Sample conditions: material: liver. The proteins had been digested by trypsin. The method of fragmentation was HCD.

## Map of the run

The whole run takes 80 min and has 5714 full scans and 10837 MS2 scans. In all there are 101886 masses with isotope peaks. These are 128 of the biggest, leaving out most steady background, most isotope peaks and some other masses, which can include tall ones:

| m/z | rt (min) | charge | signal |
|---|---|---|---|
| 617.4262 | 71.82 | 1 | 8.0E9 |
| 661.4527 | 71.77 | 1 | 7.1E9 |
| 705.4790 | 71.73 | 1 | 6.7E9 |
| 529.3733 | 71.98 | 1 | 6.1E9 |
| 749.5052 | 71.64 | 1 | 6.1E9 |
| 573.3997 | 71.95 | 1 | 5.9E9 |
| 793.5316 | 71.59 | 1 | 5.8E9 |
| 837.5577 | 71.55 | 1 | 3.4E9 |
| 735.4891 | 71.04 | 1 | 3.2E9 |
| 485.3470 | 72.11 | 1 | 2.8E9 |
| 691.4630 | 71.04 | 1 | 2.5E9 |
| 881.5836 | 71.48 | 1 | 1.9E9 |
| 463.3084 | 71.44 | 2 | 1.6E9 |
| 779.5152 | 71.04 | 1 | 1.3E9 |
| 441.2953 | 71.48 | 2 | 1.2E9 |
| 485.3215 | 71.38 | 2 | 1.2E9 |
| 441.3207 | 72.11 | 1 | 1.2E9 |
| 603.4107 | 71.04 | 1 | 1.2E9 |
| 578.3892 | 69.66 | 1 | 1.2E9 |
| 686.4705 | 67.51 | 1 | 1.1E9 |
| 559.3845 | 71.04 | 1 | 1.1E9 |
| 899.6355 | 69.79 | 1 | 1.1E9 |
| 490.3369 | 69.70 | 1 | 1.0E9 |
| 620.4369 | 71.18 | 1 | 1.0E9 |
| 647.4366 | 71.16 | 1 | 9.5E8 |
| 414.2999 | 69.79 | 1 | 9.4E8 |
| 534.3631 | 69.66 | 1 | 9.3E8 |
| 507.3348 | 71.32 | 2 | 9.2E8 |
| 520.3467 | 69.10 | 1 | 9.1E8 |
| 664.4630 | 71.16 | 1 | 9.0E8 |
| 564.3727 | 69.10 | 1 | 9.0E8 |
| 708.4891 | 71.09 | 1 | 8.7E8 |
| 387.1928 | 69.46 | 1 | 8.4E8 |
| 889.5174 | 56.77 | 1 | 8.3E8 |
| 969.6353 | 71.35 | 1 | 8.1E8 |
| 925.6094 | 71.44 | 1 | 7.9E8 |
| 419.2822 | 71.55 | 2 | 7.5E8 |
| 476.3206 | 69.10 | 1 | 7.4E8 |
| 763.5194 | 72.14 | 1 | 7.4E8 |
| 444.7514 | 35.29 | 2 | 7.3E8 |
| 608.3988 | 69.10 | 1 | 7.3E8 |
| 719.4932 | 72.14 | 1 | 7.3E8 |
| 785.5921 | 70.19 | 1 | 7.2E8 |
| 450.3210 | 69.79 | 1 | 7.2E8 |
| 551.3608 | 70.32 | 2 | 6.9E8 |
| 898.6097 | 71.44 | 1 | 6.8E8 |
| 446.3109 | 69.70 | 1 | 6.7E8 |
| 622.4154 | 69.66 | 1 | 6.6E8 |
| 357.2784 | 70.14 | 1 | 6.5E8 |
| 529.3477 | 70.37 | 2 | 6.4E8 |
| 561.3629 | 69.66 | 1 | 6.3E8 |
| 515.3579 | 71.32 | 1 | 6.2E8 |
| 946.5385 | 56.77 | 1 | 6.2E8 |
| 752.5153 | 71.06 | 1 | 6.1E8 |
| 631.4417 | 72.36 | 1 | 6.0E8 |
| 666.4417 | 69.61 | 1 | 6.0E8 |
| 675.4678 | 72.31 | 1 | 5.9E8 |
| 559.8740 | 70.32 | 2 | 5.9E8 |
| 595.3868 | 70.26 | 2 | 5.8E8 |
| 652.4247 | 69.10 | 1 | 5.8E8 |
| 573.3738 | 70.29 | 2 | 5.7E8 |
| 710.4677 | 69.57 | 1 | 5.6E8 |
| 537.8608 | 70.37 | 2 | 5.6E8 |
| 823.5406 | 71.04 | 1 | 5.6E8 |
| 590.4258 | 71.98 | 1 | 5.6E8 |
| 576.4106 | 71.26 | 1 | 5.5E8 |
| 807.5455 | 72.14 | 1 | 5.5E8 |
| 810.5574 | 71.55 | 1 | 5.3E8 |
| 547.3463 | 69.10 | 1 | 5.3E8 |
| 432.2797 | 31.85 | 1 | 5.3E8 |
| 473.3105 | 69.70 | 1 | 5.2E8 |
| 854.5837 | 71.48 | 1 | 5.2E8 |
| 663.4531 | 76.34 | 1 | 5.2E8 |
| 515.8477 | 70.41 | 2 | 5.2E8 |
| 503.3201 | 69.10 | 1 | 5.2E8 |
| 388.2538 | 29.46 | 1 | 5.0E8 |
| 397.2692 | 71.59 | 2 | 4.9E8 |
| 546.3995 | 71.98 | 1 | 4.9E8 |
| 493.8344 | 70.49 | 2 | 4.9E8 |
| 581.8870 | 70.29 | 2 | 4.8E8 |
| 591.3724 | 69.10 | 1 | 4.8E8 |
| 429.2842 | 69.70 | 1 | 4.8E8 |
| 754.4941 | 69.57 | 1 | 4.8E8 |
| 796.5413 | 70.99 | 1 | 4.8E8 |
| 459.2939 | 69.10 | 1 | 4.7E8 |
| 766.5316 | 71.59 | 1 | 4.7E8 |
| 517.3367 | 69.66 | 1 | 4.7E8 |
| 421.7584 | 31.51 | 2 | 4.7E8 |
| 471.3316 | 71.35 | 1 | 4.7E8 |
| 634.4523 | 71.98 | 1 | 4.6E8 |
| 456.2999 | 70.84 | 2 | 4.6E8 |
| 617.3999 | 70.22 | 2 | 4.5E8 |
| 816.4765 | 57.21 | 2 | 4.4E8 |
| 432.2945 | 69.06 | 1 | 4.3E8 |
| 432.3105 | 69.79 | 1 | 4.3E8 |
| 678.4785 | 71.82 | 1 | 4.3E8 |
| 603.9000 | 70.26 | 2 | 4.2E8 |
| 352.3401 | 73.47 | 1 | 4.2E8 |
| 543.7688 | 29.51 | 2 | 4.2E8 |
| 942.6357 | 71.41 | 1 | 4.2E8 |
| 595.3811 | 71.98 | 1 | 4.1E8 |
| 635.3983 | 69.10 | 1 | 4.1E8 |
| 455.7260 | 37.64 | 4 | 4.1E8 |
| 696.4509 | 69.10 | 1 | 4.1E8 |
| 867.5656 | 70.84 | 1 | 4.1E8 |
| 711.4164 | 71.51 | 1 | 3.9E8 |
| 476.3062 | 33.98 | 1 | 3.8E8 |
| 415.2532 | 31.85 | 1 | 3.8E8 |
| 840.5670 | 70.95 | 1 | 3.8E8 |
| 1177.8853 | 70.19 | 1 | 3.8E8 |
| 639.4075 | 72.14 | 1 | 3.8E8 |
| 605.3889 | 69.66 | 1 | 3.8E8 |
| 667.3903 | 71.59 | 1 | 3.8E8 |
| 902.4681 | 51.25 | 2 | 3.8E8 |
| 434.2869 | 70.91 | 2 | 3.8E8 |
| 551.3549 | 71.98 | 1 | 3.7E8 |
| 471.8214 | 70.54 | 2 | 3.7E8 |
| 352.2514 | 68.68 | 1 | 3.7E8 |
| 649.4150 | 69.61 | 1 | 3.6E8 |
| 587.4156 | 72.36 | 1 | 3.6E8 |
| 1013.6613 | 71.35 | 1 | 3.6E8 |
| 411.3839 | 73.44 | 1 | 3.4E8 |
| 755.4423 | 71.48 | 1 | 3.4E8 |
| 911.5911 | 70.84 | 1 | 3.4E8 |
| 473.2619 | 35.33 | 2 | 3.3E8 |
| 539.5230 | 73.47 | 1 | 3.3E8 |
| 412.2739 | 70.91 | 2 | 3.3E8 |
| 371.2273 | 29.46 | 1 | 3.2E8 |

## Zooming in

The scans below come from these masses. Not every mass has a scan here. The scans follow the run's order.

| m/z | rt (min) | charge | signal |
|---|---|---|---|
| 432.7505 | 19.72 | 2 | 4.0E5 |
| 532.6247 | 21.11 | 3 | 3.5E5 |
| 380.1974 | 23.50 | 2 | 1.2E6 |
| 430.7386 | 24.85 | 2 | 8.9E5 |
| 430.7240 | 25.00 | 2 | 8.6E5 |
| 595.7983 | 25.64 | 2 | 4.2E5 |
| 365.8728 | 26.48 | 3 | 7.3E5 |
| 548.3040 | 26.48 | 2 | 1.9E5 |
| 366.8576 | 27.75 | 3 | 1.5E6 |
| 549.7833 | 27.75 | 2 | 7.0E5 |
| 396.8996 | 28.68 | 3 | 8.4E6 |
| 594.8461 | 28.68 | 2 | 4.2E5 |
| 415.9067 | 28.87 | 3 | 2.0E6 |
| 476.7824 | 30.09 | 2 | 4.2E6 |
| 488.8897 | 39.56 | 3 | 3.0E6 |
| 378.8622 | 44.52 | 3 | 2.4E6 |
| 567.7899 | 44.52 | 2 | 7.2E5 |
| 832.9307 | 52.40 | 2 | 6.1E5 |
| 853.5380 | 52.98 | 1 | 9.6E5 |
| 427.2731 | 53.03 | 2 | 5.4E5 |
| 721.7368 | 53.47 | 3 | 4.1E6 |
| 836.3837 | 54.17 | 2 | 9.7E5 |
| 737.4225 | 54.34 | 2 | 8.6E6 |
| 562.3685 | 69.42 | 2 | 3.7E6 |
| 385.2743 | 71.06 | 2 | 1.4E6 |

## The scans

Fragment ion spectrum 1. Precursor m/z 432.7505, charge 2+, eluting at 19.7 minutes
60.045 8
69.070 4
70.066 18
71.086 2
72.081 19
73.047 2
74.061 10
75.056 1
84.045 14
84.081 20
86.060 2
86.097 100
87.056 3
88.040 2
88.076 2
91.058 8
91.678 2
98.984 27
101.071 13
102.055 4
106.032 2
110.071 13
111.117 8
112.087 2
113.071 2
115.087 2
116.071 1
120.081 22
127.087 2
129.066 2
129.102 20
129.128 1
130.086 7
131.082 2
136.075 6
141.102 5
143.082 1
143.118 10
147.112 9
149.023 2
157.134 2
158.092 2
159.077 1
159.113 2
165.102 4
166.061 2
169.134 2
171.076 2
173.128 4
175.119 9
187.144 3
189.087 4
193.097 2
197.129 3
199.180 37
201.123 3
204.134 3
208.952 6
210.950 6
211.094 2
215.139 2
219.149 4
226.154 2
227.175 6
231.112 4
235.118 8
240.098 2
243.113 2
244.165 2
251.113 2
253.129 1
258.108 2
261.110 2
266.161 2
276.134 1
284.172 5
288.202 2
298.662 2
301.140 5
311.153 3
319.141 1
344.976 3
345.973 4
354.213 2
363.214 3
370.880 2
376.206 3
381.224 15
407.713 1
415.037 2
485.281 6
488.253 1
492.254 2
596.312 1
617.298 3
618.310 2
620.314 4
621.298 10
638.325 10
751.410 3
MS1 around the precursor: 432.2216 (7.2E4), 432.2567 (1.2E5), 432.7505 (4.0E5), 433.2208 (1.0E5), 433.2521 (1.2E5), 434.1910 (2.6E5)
Possible identities:
- LIQEPHK | 0.95
Ions assigned: 86.10 immonium L/I, 199.18 a2, 84.08 immonium K-NH3, 129.10 y1-H2O, 70.07 immonium P, 381.22 y3, 84.05 immonium E-H2O, 101.07 immonium Q, 110.07 immonium H, 638.33 y5, 621.30 y5-NH3, 147.11 y1, 130.09 y1-NH3, 227.18 b2, 284.17 y2, 620.31 y5-H2O, 102.06 immonium E, 751.41 y6, 363.21 y3-H2O, 311.15 y5-NH3++, 376.21 y6++, 492.25 y4-H2O, 266.16 y2-H2O

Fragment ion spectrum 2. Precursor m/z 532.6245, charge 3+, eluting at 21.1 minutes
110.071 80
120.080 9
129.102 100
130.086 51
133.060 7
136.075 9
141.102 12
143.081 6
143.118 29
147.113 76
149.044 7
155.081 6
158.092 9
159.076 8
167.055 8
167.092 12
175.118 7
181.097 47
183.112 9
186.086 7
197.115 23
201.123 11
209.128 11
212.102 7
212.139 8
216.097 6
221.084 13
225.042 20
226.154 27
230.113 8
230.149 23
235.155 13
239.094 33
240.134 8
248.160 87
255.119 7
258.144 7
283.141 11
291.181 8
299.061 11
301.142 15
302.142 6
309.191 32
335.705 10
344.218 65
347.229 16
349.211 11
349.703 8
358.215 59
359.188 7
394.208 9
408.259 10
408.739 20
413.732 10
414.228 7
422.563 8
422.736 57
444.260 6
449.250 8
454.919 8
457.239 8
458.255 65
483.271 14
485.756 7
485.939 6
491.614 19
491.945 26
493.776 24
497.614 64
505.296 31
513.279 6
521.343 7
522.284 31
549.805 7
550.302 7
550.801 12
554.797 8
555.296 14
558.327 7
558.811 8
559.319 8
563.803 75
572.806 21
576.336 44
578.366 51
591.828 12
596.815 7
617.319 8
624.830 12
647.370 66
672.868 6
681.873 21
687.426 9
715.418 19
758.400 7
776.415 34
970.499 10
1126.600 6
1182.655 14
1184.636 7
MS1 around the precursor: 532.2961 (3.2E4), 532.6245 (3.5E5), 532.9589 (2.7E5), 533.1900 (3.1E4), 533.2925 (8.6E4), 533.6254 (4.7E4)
Possible identities:
- KPM[Carbamidomethyl]VLGHEAAGTVTK | 0.55
- [Carbamidomethyl]-KPMVLGHEAAGTVTK | 0.30
Localization is not certain.
Ions assigned under the best match: 129.10 y1-H2O, 248.16 y2, 110.07 immonium H, 147.11 y1, 647.37 y7, 130.09 y1-NH3, 576.34 y6, 776.42 y8, 505.30 y5, 226.15 b2, 230.15 y2-H2O, 347.23 y3, 555.30 internal PM[Carbamidomethyl]VLG, 1182.66 y12, 591.83 y12++, 209.13 b2-NH3, 970.50 y10, 230.11 internal AGT, 240.13 internal GTV-H2O, 457.24 y9++, 212.10 internal AGT-H2O, 758.40 y8-H2O, 558.33 y6-H2O, 485.76 y10++, 258.14 internal GTV, 513.28 b4

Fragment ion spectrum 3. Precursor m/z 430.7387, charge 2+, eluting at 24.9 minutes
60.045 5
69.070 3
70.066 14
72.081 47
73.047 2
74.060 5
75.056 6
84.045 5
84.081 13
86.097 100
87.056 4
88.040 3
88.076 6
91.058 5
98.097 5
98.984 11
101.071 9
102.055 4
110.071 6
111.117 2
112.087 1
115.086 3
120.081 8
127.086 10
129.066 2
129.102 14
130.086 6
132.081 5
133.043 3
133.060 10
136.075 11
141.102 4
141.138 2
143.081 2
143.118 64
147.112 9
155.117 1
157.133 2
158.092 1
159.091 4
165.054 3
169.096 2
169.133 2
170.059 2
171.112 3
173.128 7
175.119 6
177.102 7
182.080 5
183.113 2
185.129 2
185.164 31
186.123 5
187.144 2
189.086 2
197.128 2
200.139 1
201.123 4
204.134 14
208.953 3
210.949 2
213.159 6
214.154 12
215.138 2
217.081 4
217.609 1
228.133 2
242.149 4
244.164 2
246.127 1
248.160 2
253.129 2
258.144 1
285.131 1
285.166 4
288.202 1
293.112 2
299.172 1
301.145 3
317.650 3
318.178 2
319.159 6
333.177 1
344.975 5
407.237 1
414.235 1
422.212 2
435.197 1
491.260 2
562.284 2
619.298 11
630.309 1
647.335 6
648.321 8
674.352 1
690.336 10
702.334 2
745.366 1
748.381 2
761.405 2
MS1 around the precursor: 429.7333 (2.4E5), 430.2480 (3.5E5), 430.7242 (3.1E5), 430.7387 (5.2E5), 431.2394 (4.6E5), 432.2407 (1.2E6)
Possible identities: unidentified

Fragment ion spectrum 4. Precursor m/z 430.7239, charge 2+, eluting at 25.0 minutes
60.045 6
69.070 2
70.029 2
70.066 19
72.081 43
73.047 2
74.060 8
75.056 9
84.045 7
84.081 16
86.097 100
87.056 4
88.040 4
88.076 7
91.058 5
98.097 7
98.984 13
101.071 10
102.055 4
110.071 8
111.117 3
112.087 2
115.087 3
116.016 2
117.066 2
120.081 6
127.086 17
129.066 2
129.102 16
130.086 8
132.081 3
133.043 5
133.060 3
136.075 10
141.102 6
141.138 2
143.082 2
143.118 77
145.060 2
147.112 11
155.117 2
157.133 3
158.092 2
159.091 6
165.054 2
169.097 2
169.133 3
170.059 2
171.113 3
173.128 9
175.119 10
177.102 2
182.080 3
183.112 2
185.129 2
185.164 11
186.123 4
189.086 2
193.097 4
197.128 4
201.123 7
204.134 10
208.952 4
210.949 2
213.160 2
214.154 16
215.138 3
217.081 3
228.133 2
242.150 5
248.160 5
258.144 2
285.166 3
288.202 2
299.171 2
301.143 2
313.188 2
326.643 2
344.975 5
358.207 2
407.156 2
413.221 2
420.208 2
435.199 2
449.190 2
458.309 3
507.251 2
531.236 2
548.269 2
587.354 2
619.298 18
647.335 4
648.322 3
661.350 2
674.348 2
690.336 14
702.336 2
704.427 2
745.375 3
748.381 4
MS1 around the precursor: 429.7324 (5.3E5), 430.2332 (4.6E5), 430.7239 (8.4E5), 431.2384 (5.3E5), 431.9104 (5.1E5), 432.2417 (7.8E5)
Possible identities: no confident match

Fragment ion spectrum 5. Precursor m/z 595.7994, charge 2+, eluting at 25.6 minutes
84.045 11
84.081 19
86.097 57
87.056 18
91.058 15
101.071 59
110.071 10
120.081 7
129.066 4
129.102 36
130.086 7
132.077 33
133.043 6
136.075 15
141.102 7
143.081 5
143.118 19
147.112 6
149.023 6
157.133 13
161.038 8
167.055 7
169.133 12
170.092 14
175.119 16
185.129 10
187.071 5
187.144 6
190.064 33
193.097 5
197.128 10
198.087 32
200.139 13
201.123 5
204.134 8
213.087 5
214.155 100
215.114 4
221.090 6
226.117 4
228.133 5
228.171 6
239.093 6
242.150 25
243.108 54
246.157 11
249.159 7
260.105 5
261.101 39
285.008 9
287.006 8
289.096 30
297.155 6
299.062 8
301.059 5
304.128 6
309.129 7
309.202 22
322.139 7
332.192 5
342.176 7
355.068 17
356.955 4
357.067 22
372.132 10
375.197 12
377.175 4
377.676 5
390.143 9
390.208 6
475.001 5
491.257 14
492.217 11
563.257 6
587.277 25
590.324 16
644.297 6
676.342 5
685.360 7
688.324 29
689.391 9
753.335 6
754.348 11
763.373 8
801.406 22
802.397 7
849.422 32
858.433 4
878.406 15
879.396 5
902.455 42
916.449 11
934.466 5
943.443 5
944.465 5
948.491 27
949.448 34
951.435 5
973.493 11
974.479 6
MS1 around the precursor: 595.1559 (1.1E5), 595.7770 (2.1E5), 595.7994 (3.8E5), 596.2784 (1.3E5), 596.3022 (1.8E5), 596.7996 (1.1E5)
Possible identities:
- [Carbamidomethyl]-GQVC[Carbamidomethyl]VVTGASR | 0.70
Ions assigned: 101.07 immonium Q, 243.11 b2, 849.42 y8, 948.49 y9, 87.06 a1, 175.12 y1, 590.32 y6, 491.26 y5, 84.05 immonium Q-NH3, 689.39 y7, 342.18 b3, 133.04 immonium C(cam), 390.21 y4, 215.11 a2

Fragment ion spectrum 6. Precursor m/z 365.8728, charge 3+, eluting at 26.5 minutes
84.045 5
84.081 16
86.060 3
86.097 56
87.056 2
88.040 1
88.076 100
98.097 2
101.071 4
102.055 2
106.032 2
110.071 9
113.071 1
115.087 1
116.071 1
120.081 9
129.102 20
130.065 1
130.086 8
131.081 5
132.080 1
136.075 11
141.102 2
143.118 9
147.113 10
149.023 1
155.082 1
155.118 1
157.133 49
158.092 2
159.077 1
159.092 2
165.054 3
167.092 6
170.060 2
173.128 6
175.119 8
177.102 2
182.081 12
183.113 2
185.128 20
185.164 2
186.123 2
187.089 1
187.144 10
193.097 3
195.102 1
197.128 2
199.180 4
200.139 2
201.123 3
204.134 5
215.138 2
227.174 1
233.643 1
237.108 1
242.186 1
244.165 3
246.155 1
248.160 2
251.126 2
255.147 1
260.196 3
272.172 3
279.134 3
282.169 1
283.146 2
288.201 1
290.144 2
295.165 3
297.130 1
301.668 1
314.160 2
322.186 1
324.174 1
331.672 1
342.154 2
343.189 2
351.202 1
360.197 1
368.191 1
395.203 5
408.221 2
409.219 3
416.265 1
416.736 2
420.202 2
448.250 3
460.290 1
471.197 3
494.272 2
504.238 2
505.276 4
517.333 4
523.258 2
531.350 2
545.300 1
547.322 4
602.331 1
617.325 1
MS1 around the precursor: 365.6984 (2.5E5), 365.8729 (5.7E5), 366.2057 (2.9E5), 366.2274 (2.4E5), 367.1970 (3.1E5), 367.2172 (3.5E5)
Possible identities:
- VTHGVPPGFGK | 0.90
Ions assigned: 129.10 y1-H2O, 84.08 immonium K-NH3, 147.11 y1, 110.07 immonium H, 120.08 immonium F, 130.09 y1-NH3, 173.13 a2, 395.20 b4, 204.13 y2, 505.28 y5, 201.12 b2, 183.11 b2-H2O, 494.27 b5, 408.22 y4, 186.12 y2-H2O, 360.20 precursor-NH3+++, 351.20 y3, 301.67 y6++, 602.33 y6

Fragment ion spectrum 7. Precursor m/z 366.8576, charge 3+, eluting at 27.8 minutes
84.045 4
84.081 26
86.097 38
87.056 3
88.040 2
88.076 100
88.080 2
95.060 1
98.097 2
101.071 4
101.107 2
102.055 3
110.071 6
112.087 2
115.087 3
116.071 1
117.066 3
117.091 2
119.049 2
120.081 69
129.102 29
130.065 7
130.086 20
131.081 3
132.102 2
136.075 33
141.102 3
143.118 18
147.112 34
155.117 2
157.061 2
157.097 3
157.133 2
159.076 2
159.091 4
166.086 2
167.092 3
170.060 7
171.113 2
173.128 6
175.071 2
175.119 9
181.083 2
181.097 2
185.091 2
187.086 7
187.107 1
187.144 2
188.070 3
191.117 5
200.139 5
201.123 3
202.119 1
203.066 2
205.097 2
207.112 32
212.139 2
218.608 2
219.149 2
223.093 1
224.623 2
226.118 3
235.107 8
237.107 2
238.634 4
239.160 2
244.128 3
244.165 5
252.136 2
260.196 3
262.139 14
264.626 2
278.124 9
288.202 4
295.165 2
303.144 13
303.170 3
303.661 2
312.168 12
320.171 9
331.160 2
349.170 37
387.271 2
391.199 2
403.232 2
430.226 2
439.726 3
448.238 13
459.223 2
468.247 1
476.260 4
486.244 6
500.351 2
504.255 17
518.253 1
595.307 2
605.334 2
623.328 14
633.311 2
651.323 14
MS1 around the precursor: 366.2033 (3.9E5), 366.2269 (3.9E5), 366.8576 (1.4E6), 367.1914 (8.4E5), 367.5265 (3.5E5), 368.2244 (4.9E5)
Possible identities:
- YRPSFVSDK | 0.99
Ions assigned: 120.08 immonium F, 349.17 y3, 147.11 y1, 136.08 immonium Y, 129.10 y1-H2O, 84.08 immonium K-NH3, 130.09 y1-NH3, 504.26 b4, 651.32 b5, 262.14 y2, 623.33 a5, 448.24 y4, 303.14 b2-NH3, 320.17 b2, 486.24 b4-H2O, 476.26 a4, 244.13 y2-H2O, 112.09 immonium R-NH3, 166.09 y3-H2O++, 88.04 immonium D, 331.16 y3-H2O, 101.11 immonium K, 633.31 b5-H2O, 430.23 y4-H2O, 595.31 y5, 224.62 y4++, 468.25 y8++

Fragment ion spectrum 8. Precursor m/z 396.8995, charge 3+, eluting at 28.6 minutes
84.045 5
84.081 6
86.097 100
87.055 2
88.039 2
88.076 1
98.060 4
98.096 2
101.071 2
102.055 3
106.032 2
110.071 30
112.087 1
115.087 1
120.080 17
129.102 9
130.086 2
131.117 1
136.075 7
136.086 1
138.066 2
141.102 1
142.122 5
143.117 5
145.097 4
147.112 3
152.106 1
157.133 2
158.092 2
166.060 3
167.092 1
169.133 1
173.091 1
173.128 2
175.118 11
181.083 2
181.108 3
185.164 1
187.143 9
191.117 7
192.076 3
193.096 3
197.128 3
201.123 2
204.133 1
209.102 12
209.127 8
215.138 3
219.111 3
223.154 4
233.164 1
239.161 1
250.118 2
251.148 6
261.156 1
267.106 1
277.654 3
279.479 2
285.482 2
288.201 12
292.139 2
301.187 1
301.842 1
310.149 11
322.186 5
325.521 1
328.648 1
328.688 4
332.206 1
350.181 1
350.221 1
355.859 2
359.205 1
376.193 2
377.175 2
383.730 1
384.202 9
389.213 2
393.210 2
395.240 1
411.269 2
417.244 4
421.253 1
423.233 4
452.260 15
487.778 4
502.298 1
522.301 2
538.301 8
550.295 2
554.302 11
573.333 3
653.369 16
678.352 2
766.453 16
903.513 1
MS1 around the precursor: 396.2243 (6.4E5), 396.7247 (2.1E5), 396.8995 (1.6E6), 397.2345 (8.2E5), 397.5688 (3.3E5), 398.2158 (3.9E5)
Possible identities:
- ITAHLVHELR | 0.99
Ions assigned: 86.10 immonium L/I, 110.07 immonium H, 653.37 y5, 766.45 y6, 452.26 y7++, 288.20 y2, 209.10 internal AH, 310.15 internal TAH, 175.12 y1, 554.30 y4, 187.14 a2, 538.30 y9++, 209.13 y3++, 251.15 internal HL, 322.19 internal AHL, 84.05 immonium E-H2O, 223.15 internal HL-CO, 487.78 y8++, 417.24 y3, 423.23 b4, 145.10 internal TA-CO, 215.14 b2, 102.06 immonium E, 197.13 b2-H2O, 277.65 y4++, 181.11 internal AH-CO, 292.14 internal TAH-H2O, 158.09 y1-NH3, 301.84 y7+++, 359.21 y9+++, 903.51 y7, 173.09 internal TA, 421.25 internal AHLV, 383.73 y6++, 395.24 a4, 112.09 immonium R-NH3, 325.52 y8+++, 267.11 internal HE

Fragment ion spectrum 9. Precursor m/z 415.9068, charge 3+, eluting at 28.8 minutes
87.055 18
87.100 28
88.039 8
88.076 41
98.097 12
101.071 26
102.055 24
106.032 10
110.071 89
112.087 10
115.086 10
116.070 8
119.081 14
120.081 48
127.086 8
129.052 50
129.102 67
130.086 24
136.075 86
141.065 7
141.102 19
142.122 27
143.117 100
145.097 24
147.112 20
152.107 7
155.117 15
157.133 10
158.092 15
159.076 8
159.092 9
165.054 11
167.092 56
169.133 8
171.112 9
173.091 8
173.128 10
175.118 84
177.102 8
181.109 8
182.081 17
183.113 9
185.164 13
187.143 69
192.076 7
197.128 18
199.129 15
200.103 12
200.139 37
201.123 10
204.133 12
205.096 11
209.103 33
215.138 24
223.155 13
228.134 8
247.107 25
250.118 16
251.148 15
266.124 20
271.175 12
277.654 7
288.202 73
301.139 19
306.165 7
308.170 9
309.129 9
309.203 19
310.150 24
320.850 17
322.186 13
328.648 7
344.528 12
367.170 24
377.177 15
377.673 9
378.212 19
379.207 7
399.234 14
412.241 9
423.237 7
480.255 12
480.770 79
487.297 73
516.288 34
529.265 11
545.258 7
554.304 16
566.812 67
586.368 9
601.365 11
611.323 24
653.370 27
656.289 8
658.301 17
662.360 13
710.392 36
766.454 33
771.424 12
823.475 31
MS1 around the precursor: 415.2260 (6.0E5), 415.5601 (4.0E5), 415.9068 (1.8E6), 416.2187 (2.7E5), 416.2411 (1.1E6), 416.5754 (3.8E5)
Compared with scan 8, the neutral mass is about 57.02 Da heavier. The peaks in common include that scan's b2, b4, y1 and y2. Shifted by that mass, divided by the ion's charge: that scan's y4 to 611.32, y4++ to 306.17, y5 to 710.39, y6 to 823.48, y6++ to 412.24.
Possible identities:
- ITAHLVH[Carbamidomethyl]ELR | 0.65
- ITAH[Carbamidomethyl]LVHELR | 0.05
Localization is not certain.
Ions assigned under the best match: 110.07 immonium H, 175.12 y1, 480.77 y7++, 288.20 y2, 187.14 a2, 566.81 y9++, 710.39 y5, 516.29 y8++, 823.48 y6, 611.32 y4, 310.15 internal TAH, 215.14 b2, 102.06 immonium E, 378.21 y9+++, 197.13 b2-H2O, 320.85 y7+++, 158.09 y1-NH3, 399.23 y3-H2O, 322.19 internal AHL, 271.18 y2-NH3, 344.53 y8+++, 112.09 immonium R-NH3, 412.24 y6++, 306.17 y4++, 423.24 b4

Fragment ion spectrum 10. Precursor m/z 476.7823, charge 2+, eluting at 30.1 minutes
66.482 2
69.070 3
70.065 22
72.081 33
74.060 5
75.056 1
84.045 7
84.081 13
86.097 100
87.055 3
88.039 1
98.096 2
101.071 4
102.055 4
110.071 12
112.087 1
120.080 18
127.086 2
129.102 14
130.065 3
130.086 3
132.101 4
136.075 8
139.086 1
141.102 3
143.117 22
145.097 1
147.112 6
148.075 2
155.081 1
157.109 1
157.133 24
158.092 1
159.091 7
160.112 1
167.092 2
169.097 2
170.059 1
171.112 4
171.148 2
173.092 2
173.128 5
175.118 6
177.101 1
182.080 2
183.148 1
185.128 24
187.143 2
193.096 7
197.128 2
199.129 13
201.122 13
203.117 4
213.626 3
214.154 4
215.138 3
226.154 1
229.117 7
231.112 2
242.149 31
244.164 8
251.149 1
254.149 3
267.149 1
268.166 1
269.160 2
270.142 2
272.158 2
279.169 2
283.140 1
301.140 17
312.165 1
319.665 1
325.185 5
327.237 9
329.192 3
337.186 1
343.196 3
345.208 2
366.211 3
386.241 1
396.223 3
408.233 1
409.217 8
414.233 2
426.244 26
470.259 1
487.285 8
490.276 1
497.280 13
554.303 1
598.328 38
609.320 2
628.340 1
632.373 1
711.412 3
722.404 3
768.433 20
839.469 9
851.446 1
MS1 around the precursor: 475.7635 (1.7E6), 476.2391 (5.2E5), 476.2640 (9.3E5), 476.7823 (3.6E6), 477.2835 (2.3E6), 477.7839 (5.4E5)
Possible identities:
- IAGITAPPGR | 0.50
- IAGLTAPPGR | 0.50
The I/L forms fit the peaks equally well.
Ions assigned under the best match: 86.10 immonium L/I, 598.33 y6, 242.15 b3, 426.24 y4, 157.13 a2, 185.13 b2, 143.12 internal GI-CO, 70.07 immonium P, 768.43 y8, 497.28 y5, 839.47 y9, 409.22 y4-NH3, 175.12 y1, 74.06 immonium T, 214.15 a3, 171.11 internal GI, 329.19 y3, 254.15 internal GIT-H2O, 215.14 internal IT, 141.10 internal AP-CO, 711.41 y7, 343.20 internal AGIT, 272.16 internal GIT, 197.13 internal IT-H2O, 169.10 internal AP, 173.09 internal TA, 270.14 internal TAP, 187.14 internal IT-CO, 127.09 internal PG-CO, 112.09 immonium R-NH3, 155.08 internal PG, 312.17 y3-NH3, 158.09 y1-NH3, 408.23 y4-H2O, 145.10 internal TA-CO, 157.11 y1-H2O

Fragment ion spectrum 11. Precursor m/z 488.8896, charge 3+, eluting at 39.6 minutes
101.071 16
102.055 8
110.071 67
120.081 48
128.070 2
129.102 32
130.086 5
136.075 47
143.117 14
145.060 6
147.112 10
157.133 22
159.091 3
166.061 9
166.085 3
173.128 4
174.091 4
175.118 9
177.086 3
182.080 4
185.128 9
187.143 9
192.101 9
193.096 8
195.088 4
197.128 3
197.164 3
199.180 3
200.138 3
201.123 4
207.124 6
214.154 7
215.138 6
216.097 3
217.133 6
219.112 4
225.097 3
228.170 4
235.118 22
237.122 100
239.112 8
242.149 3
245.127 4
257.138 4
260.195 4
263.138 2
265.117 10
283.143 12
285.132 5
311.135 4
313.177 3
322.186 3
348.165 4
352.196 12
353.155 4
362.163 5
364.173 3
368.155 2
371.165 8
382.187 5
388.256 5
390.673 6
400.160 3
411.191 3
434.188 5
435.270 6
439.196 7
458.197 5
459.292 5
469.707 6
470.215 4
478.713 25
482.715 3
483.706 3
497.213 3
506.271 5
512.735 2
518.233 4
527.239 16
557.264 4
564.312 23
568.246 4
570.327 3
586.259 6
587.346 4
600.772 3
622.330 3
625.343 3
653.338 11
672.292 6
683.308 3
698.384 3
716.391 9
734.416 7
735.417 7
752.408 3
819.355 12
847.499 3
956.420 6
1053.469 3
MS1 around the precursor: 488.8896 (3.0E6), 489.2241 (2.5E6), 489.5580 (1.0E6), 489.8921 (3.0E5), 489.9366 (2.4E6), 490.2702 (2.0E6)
Possible identities:
- TYFPHFDVSHGSA | 0.99
Ions assigned: 237.12 a2, 110.07 immonium H, 120.08 immonium F, 136.08 immonium Y, 478.71 y9++, 235.12 internal PH, 527.24 y10++, 819.36 y8, 283.14 internal YF-CO, 265.12 b2, 371.17 y4, 672.29 y7, 145.06 internal GS, 469.71 y9-H2O++, 217.13 internal FP-CO, 956.42 y9, 207.12 internal PH-CO, 285.13 internal HF, 382.19 internal FPH, 458.20 y5, 518.23 y10-H2O++, 311.14 internal YF, 195.09 internal HG, 257.14 internal HF-CO, 245.13 internal FP, 353.16 y4-H2O, 557.26 y6, 225.10 internal SH, 1053.47 y10, 600.77 y11++, 216.10 y3-H2O, 177.09 y2, 400.16 internal HFD, 497.21 internal PHFD, 683.31 internal PHFDVS

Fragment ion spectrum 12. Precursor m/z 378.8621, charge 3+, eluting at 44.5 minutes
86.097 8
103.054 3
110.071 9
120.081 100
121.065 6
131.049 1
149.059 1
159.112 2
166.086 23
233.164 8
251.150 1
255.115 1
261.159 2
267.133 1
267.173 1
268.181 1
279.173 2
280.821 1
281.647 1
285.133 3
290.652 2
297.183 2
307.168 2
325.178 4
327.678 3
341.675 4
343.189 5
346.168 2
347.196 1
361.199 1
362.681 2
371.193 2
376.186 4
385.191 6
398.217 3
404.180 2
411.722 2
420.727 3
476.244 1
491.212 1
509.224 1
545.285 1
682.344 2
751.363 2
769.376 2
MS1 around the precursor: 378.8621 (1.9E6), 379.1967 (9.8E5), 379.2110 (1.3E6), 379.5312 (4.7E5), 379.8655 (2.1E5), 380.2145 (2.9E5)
Possible identities:
- FLHFHSVTF | 0.99
Ions assigned: 120.08 immonium F, 166.09 y1, 110.07 immonium H, 86.10 immonium L/I, 233.16 a2, 385.19 b6++, 376.19 b6-H2O++, 341.68 b5++, 398.22 b3, 285.13 internal HF, 769.38 b6, 751.36 b6-H2O, 261.16 b2, 682.34 b5, 267.13 y2, 509.22 internal HFHS, 251.15 internal LH, 476.24 b8-H2O++, 545.29 b4

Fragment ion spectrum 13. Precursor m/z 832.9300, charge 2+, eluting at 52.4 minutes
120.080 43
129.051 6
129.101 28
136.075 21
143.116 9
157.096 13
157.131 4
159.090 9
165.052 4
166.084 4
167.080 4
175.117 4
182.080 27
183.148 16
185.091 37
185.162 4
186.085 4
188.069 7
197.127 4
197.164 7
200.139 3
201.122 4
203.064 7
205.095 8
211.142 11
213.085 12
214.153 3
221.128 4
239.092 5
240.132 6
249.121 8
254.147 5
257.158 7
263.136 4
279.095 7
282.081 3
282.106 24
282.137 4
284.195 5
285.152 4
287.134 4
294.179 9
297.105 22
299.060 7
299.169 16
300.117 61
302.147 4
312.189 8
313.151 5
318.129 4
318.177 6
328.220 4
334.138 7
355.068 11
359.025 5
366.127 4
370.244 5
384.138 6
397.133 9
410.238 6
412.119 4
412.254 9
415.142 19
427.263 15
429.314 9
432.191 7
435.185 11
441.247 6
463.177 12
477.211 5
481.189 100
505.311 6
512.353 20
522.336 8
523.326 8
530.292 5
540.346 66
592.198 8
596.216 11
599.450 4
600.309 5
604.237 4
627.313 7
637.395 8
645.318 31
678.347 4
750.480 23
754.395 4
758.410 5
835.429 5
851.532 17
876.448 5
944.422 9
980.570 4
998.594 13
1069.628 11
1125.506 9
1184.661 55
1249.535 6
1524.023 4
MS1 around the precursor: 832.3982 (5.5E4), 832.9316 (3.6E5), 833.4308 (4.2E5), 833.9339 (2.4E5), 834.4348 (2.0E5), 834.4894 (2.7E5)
Possible identities:
- KQGLLPLTFADPSDY | 0.99
Ions assigned: 481.19 y4, 540.35 b5, 300.12 internal DPS, 1184.66 b11, 120.08 immonium F, 185.09 internal PS, 645.32 internal PLTFAD, 182.08 y1, 282.11 internal DPS-H2O, 750.48 b7, 297.11 y2, 136.08 immonium Y, 512.35 a5, 415.14 internal DPSD, 851.53 b8, 299.17 internal QGL, 183.15 internal LP-CO, 427.26 b4, 157.10 internal PS-CO, 998.59 b9, 213.09 internal DP, 463.18 y4-H2O, 1069.63 b10, 596.22 y5, 435.19 internal TFAD, 211.14 internal LP, 294.18 internal PLT-H2O, 412.25 internal QGLL, 1125.51 y10, 523.33 b5-NH3, 312.19 internal PLT, 249.12 internal TF, 522.34 b5-H2O, 637.40 b6, 257.16 b2, 334.14 internal FAD, 279.10 y2-H2O, 203.06 internal SD, 240.13 b2-NH3, 384.14 y3, 410.24 b4-NH3, 530.29 internal PLTFA, 284.20 internal GLL, 167.08 internal PS-H2O, 366.13 y3-H2O, 221.13 internal TF-CO, 186.09 internal QG

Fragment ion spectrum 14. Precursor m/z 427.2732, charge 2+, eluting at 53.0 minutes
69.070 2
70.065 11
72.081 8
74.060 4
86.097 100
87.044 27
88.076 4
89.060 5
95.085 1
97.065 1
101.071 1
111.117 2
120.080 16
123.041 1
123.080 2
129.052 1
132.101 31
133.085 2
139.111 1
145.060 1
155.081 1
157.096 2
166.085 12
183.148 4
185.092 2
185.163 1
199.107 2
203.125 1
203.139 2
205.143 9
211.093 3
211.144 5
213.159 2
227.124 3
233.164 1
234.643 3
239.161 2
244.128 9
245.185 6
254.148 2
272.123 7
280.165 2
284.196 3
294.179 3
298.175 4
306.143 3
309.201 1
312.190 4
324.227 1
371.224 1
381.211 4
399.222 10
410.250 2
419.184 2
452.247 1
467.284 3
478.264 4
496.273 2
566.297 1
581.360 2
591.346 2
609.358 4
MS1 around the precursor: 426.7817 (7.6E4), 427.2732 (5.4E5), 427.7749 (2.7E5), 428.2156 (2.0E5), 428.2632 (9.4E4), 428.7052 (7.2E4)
Possible identities:
- SPLTPILL | 0.99
Ions assigned: 86.10 immonium L/I, 132.10 y1, 70.07 immonium P, 399.22 b4, 245.19 y2, 211.14 internal PL, 183.15 internal PL-CO, 298.18 b3, 381.21 b4-H2O, 74.06 immonium T, 312.19 internal PLT, 478.26 b5-H2O, 609.36 b6, 294.18 internal PLT-H2O, 496.27 b5, 199.11 internal TP, 280.17 b3-H2O, 591.35 b6-H2O, 185.09 b2, 157.10 a2, 581.36 a6, 371.22 a4, 324.23 internal PIL

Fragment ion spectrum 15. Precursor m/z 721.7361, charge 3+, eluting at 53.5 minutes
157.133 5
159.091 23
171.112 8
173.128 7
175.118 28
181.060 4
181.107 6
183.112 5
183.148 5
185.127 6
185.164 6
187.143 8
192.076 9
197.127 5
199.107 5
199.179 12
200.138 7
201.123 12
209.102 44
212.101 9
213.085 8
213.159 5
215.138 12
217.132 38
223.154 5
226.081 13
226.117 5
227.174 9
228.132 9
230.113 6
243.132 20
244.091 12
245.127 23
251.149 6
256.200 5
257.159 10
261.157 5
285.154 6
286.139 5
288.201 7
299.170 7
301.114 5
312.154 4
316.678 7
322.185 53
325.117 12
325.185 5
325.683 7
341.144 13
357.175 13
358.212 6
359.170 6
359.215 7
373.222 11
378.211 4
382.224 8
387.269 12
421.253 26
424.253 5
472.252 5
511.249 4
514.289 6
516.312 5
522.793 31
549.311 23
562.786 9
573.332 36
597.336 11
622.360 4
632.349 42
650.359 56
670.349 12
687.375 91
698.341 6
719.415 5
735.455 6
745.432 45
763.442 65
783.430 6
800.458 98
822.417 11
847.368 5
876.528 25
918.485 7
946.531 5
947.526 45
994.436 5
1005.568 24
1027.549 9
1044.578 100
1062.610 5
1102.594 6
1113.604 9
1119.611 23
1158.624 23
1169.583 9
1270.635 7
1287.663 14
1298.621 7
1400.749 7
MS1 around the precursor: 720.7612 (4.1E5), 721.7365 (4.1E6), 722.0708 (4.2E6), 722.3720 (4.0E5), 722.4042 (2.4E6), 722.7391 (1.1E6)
Possible identities:
- AHLVQTIIENPFLNGEVIR | 0.99
Ions assigned: 1044.58 y9, 800.46 y7, 687.38 y6, 763.44 b7, 650.36 b6, 322.19 b3, 947.53 y8, 745.43 b7-H2O, 209.10 b2, 632.35 b6-H2O, 217.13 internal PF-CO, 573.33 y5, 522.79 y9++, 175.12 y1, 421.25 b4, 876.53 b8, 1005.57 b9, 549.31 b5, 1158.62 y10, 1119.61 b10, 245.13 internal PF, 243.13 internal IE, 1287.66 y11, 357.18 internal IEN, 341.14 internal ENP, 226.08 internal EN-H2O, 670.35 y6-NH3, 244.09 internal EN, 387.27 y3, 199.18 internal II-CO, 215.14 internal TI, 373.22 b7-H2O++, 1027.55 y9-NH3, 212.10 internal NP, 227.17 internal II, 228.13 internal VQ, 382.22 b7++, 187.14 internal TI-CO, 1270.64 y11-NH3, 316.68 b6-H2O++, 200.14 internal VQ-CO, 288.20 y2, 1400.75 y12, 325.68 b6++, 1102.59 b10-NH3, 285.15 internal LNG, 358.21 internal PFL, 251.15 internal HL, 185.16 internal LV-CO, 783.43 y7-NH3, 230.11 internal QT, 359.17 internal NPF, 181.11 a2, 301.11 internal NGE, 516.31 y4, 472.25 internal NPFL, 213.16 internal LV, 223.15 internal HL-CO, 286.14 internal GEV, 261.16 internal FL, 197.13 internal TI-H2O, 622.36 a6

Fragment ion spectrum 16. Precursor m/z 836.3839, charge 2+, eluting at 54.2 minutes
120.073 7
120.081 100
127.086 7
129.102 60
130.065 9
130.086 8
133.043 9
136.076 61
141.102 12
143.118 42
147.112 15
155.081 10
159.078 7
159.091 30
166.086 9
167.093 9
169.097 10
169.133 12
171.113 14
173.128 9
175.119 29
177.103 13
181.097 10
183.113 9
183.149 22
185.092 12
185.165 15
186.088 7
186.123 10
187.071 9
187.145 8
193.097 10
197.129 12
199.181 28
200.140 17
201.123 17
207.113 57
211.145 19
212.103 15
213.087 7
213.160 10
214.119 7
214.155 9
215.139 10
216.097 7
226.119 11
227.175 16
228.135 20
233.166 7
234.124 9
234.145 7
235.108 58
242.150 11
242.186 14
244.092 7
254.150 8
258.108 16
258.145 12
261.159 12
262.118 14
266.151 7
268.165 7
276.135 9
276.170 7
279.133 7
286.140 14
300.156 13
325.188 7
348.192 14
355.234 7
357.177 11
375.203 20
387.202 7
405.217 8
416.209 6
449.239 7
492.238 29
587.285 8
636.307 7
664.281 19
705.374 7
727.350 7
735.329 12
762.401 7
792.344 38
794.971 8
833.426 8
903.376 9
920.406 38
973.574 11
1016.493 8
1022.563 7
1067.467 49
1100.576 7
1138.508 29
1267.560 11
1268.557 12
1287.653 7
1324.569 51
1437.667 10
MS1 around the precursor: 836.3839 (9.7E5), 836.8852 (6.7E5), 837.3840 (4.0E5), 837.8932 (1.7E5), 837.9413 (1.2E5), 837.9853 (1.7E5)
Possible identities:
- SFIGEAFQGAGDMWR | 0.99
Ions assigned: 120.08 immonium F, 235.11 b2, 207.11 a2, 1324.57 y12, 1067.47 y9, 920.41 y8, 792.34 y7, 159.09 immonium W, 492.24 y3, 1138.51 y10, 175.12 y1, 664.28 y5, 258.11 internal GEA, 348.19 b3, 300.16 internal IGE, 735.33 y6, 1268.56 y11 isotope, 1267.56 y11, 1437.67 y13, 903.38 y8-NH3, 405.22 b4, 587.29 b6-H2O, 387.20 b4-H2O, 186.09 internal GAG, 244.09 internal AGD

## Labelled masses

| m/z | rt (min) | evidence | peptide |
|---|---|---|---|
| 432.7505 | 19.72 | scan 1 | LIQEPHK |
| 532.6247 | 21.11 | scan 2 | KPM[Carbamidomethyl]VLGHEAAGTVTK (site uncertain) |
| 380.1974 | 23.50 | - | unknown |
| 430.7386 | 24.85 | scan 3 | unknown |
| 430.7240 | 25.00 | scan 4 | unknown |
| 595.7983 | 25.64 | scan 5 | [Carbamidomethyl]-GQVC[Carbamidomethyl]VVTGASR (uncertain) |
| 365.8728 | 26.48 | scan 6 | VTHGVPPGFGK |
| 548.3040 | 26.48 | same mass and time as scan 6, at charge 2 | VTHGVPPGFGK |
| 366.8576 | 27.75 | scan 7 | YRPSFVSDK |
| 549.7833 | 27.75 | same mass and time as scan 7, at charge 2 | YRPSFVSDK |
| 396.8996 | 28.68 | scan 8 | ITAHLVHELR |
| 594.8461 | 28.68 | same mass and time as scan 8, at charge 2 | ITAHLVHELR |
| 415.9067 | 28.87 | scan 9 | ITAHLVH[Carbamidomethyl]ELR (uncertain) |
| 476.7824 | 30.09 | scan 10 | IAGITAPPGR (I or L uncertain) |
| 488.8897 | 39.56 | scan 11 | TYFPHFDVSHGSA |
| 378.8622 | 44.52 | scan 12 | FLHFHSVTF |
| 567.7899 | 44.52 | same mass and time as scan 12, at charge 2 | FLHFHSVTF |
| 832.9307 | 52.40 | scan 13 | KQGLLPLTFADPSDY |
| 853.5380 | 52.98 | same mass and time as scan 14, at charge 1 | SPLTPILL |
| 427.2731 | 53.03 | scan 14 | SPLTPILL |
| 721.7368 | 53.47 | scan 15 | AHLVQTIIENPFLNGEVIR |
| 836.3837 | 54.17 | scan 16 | SFIGEAFQGAGDMWR |
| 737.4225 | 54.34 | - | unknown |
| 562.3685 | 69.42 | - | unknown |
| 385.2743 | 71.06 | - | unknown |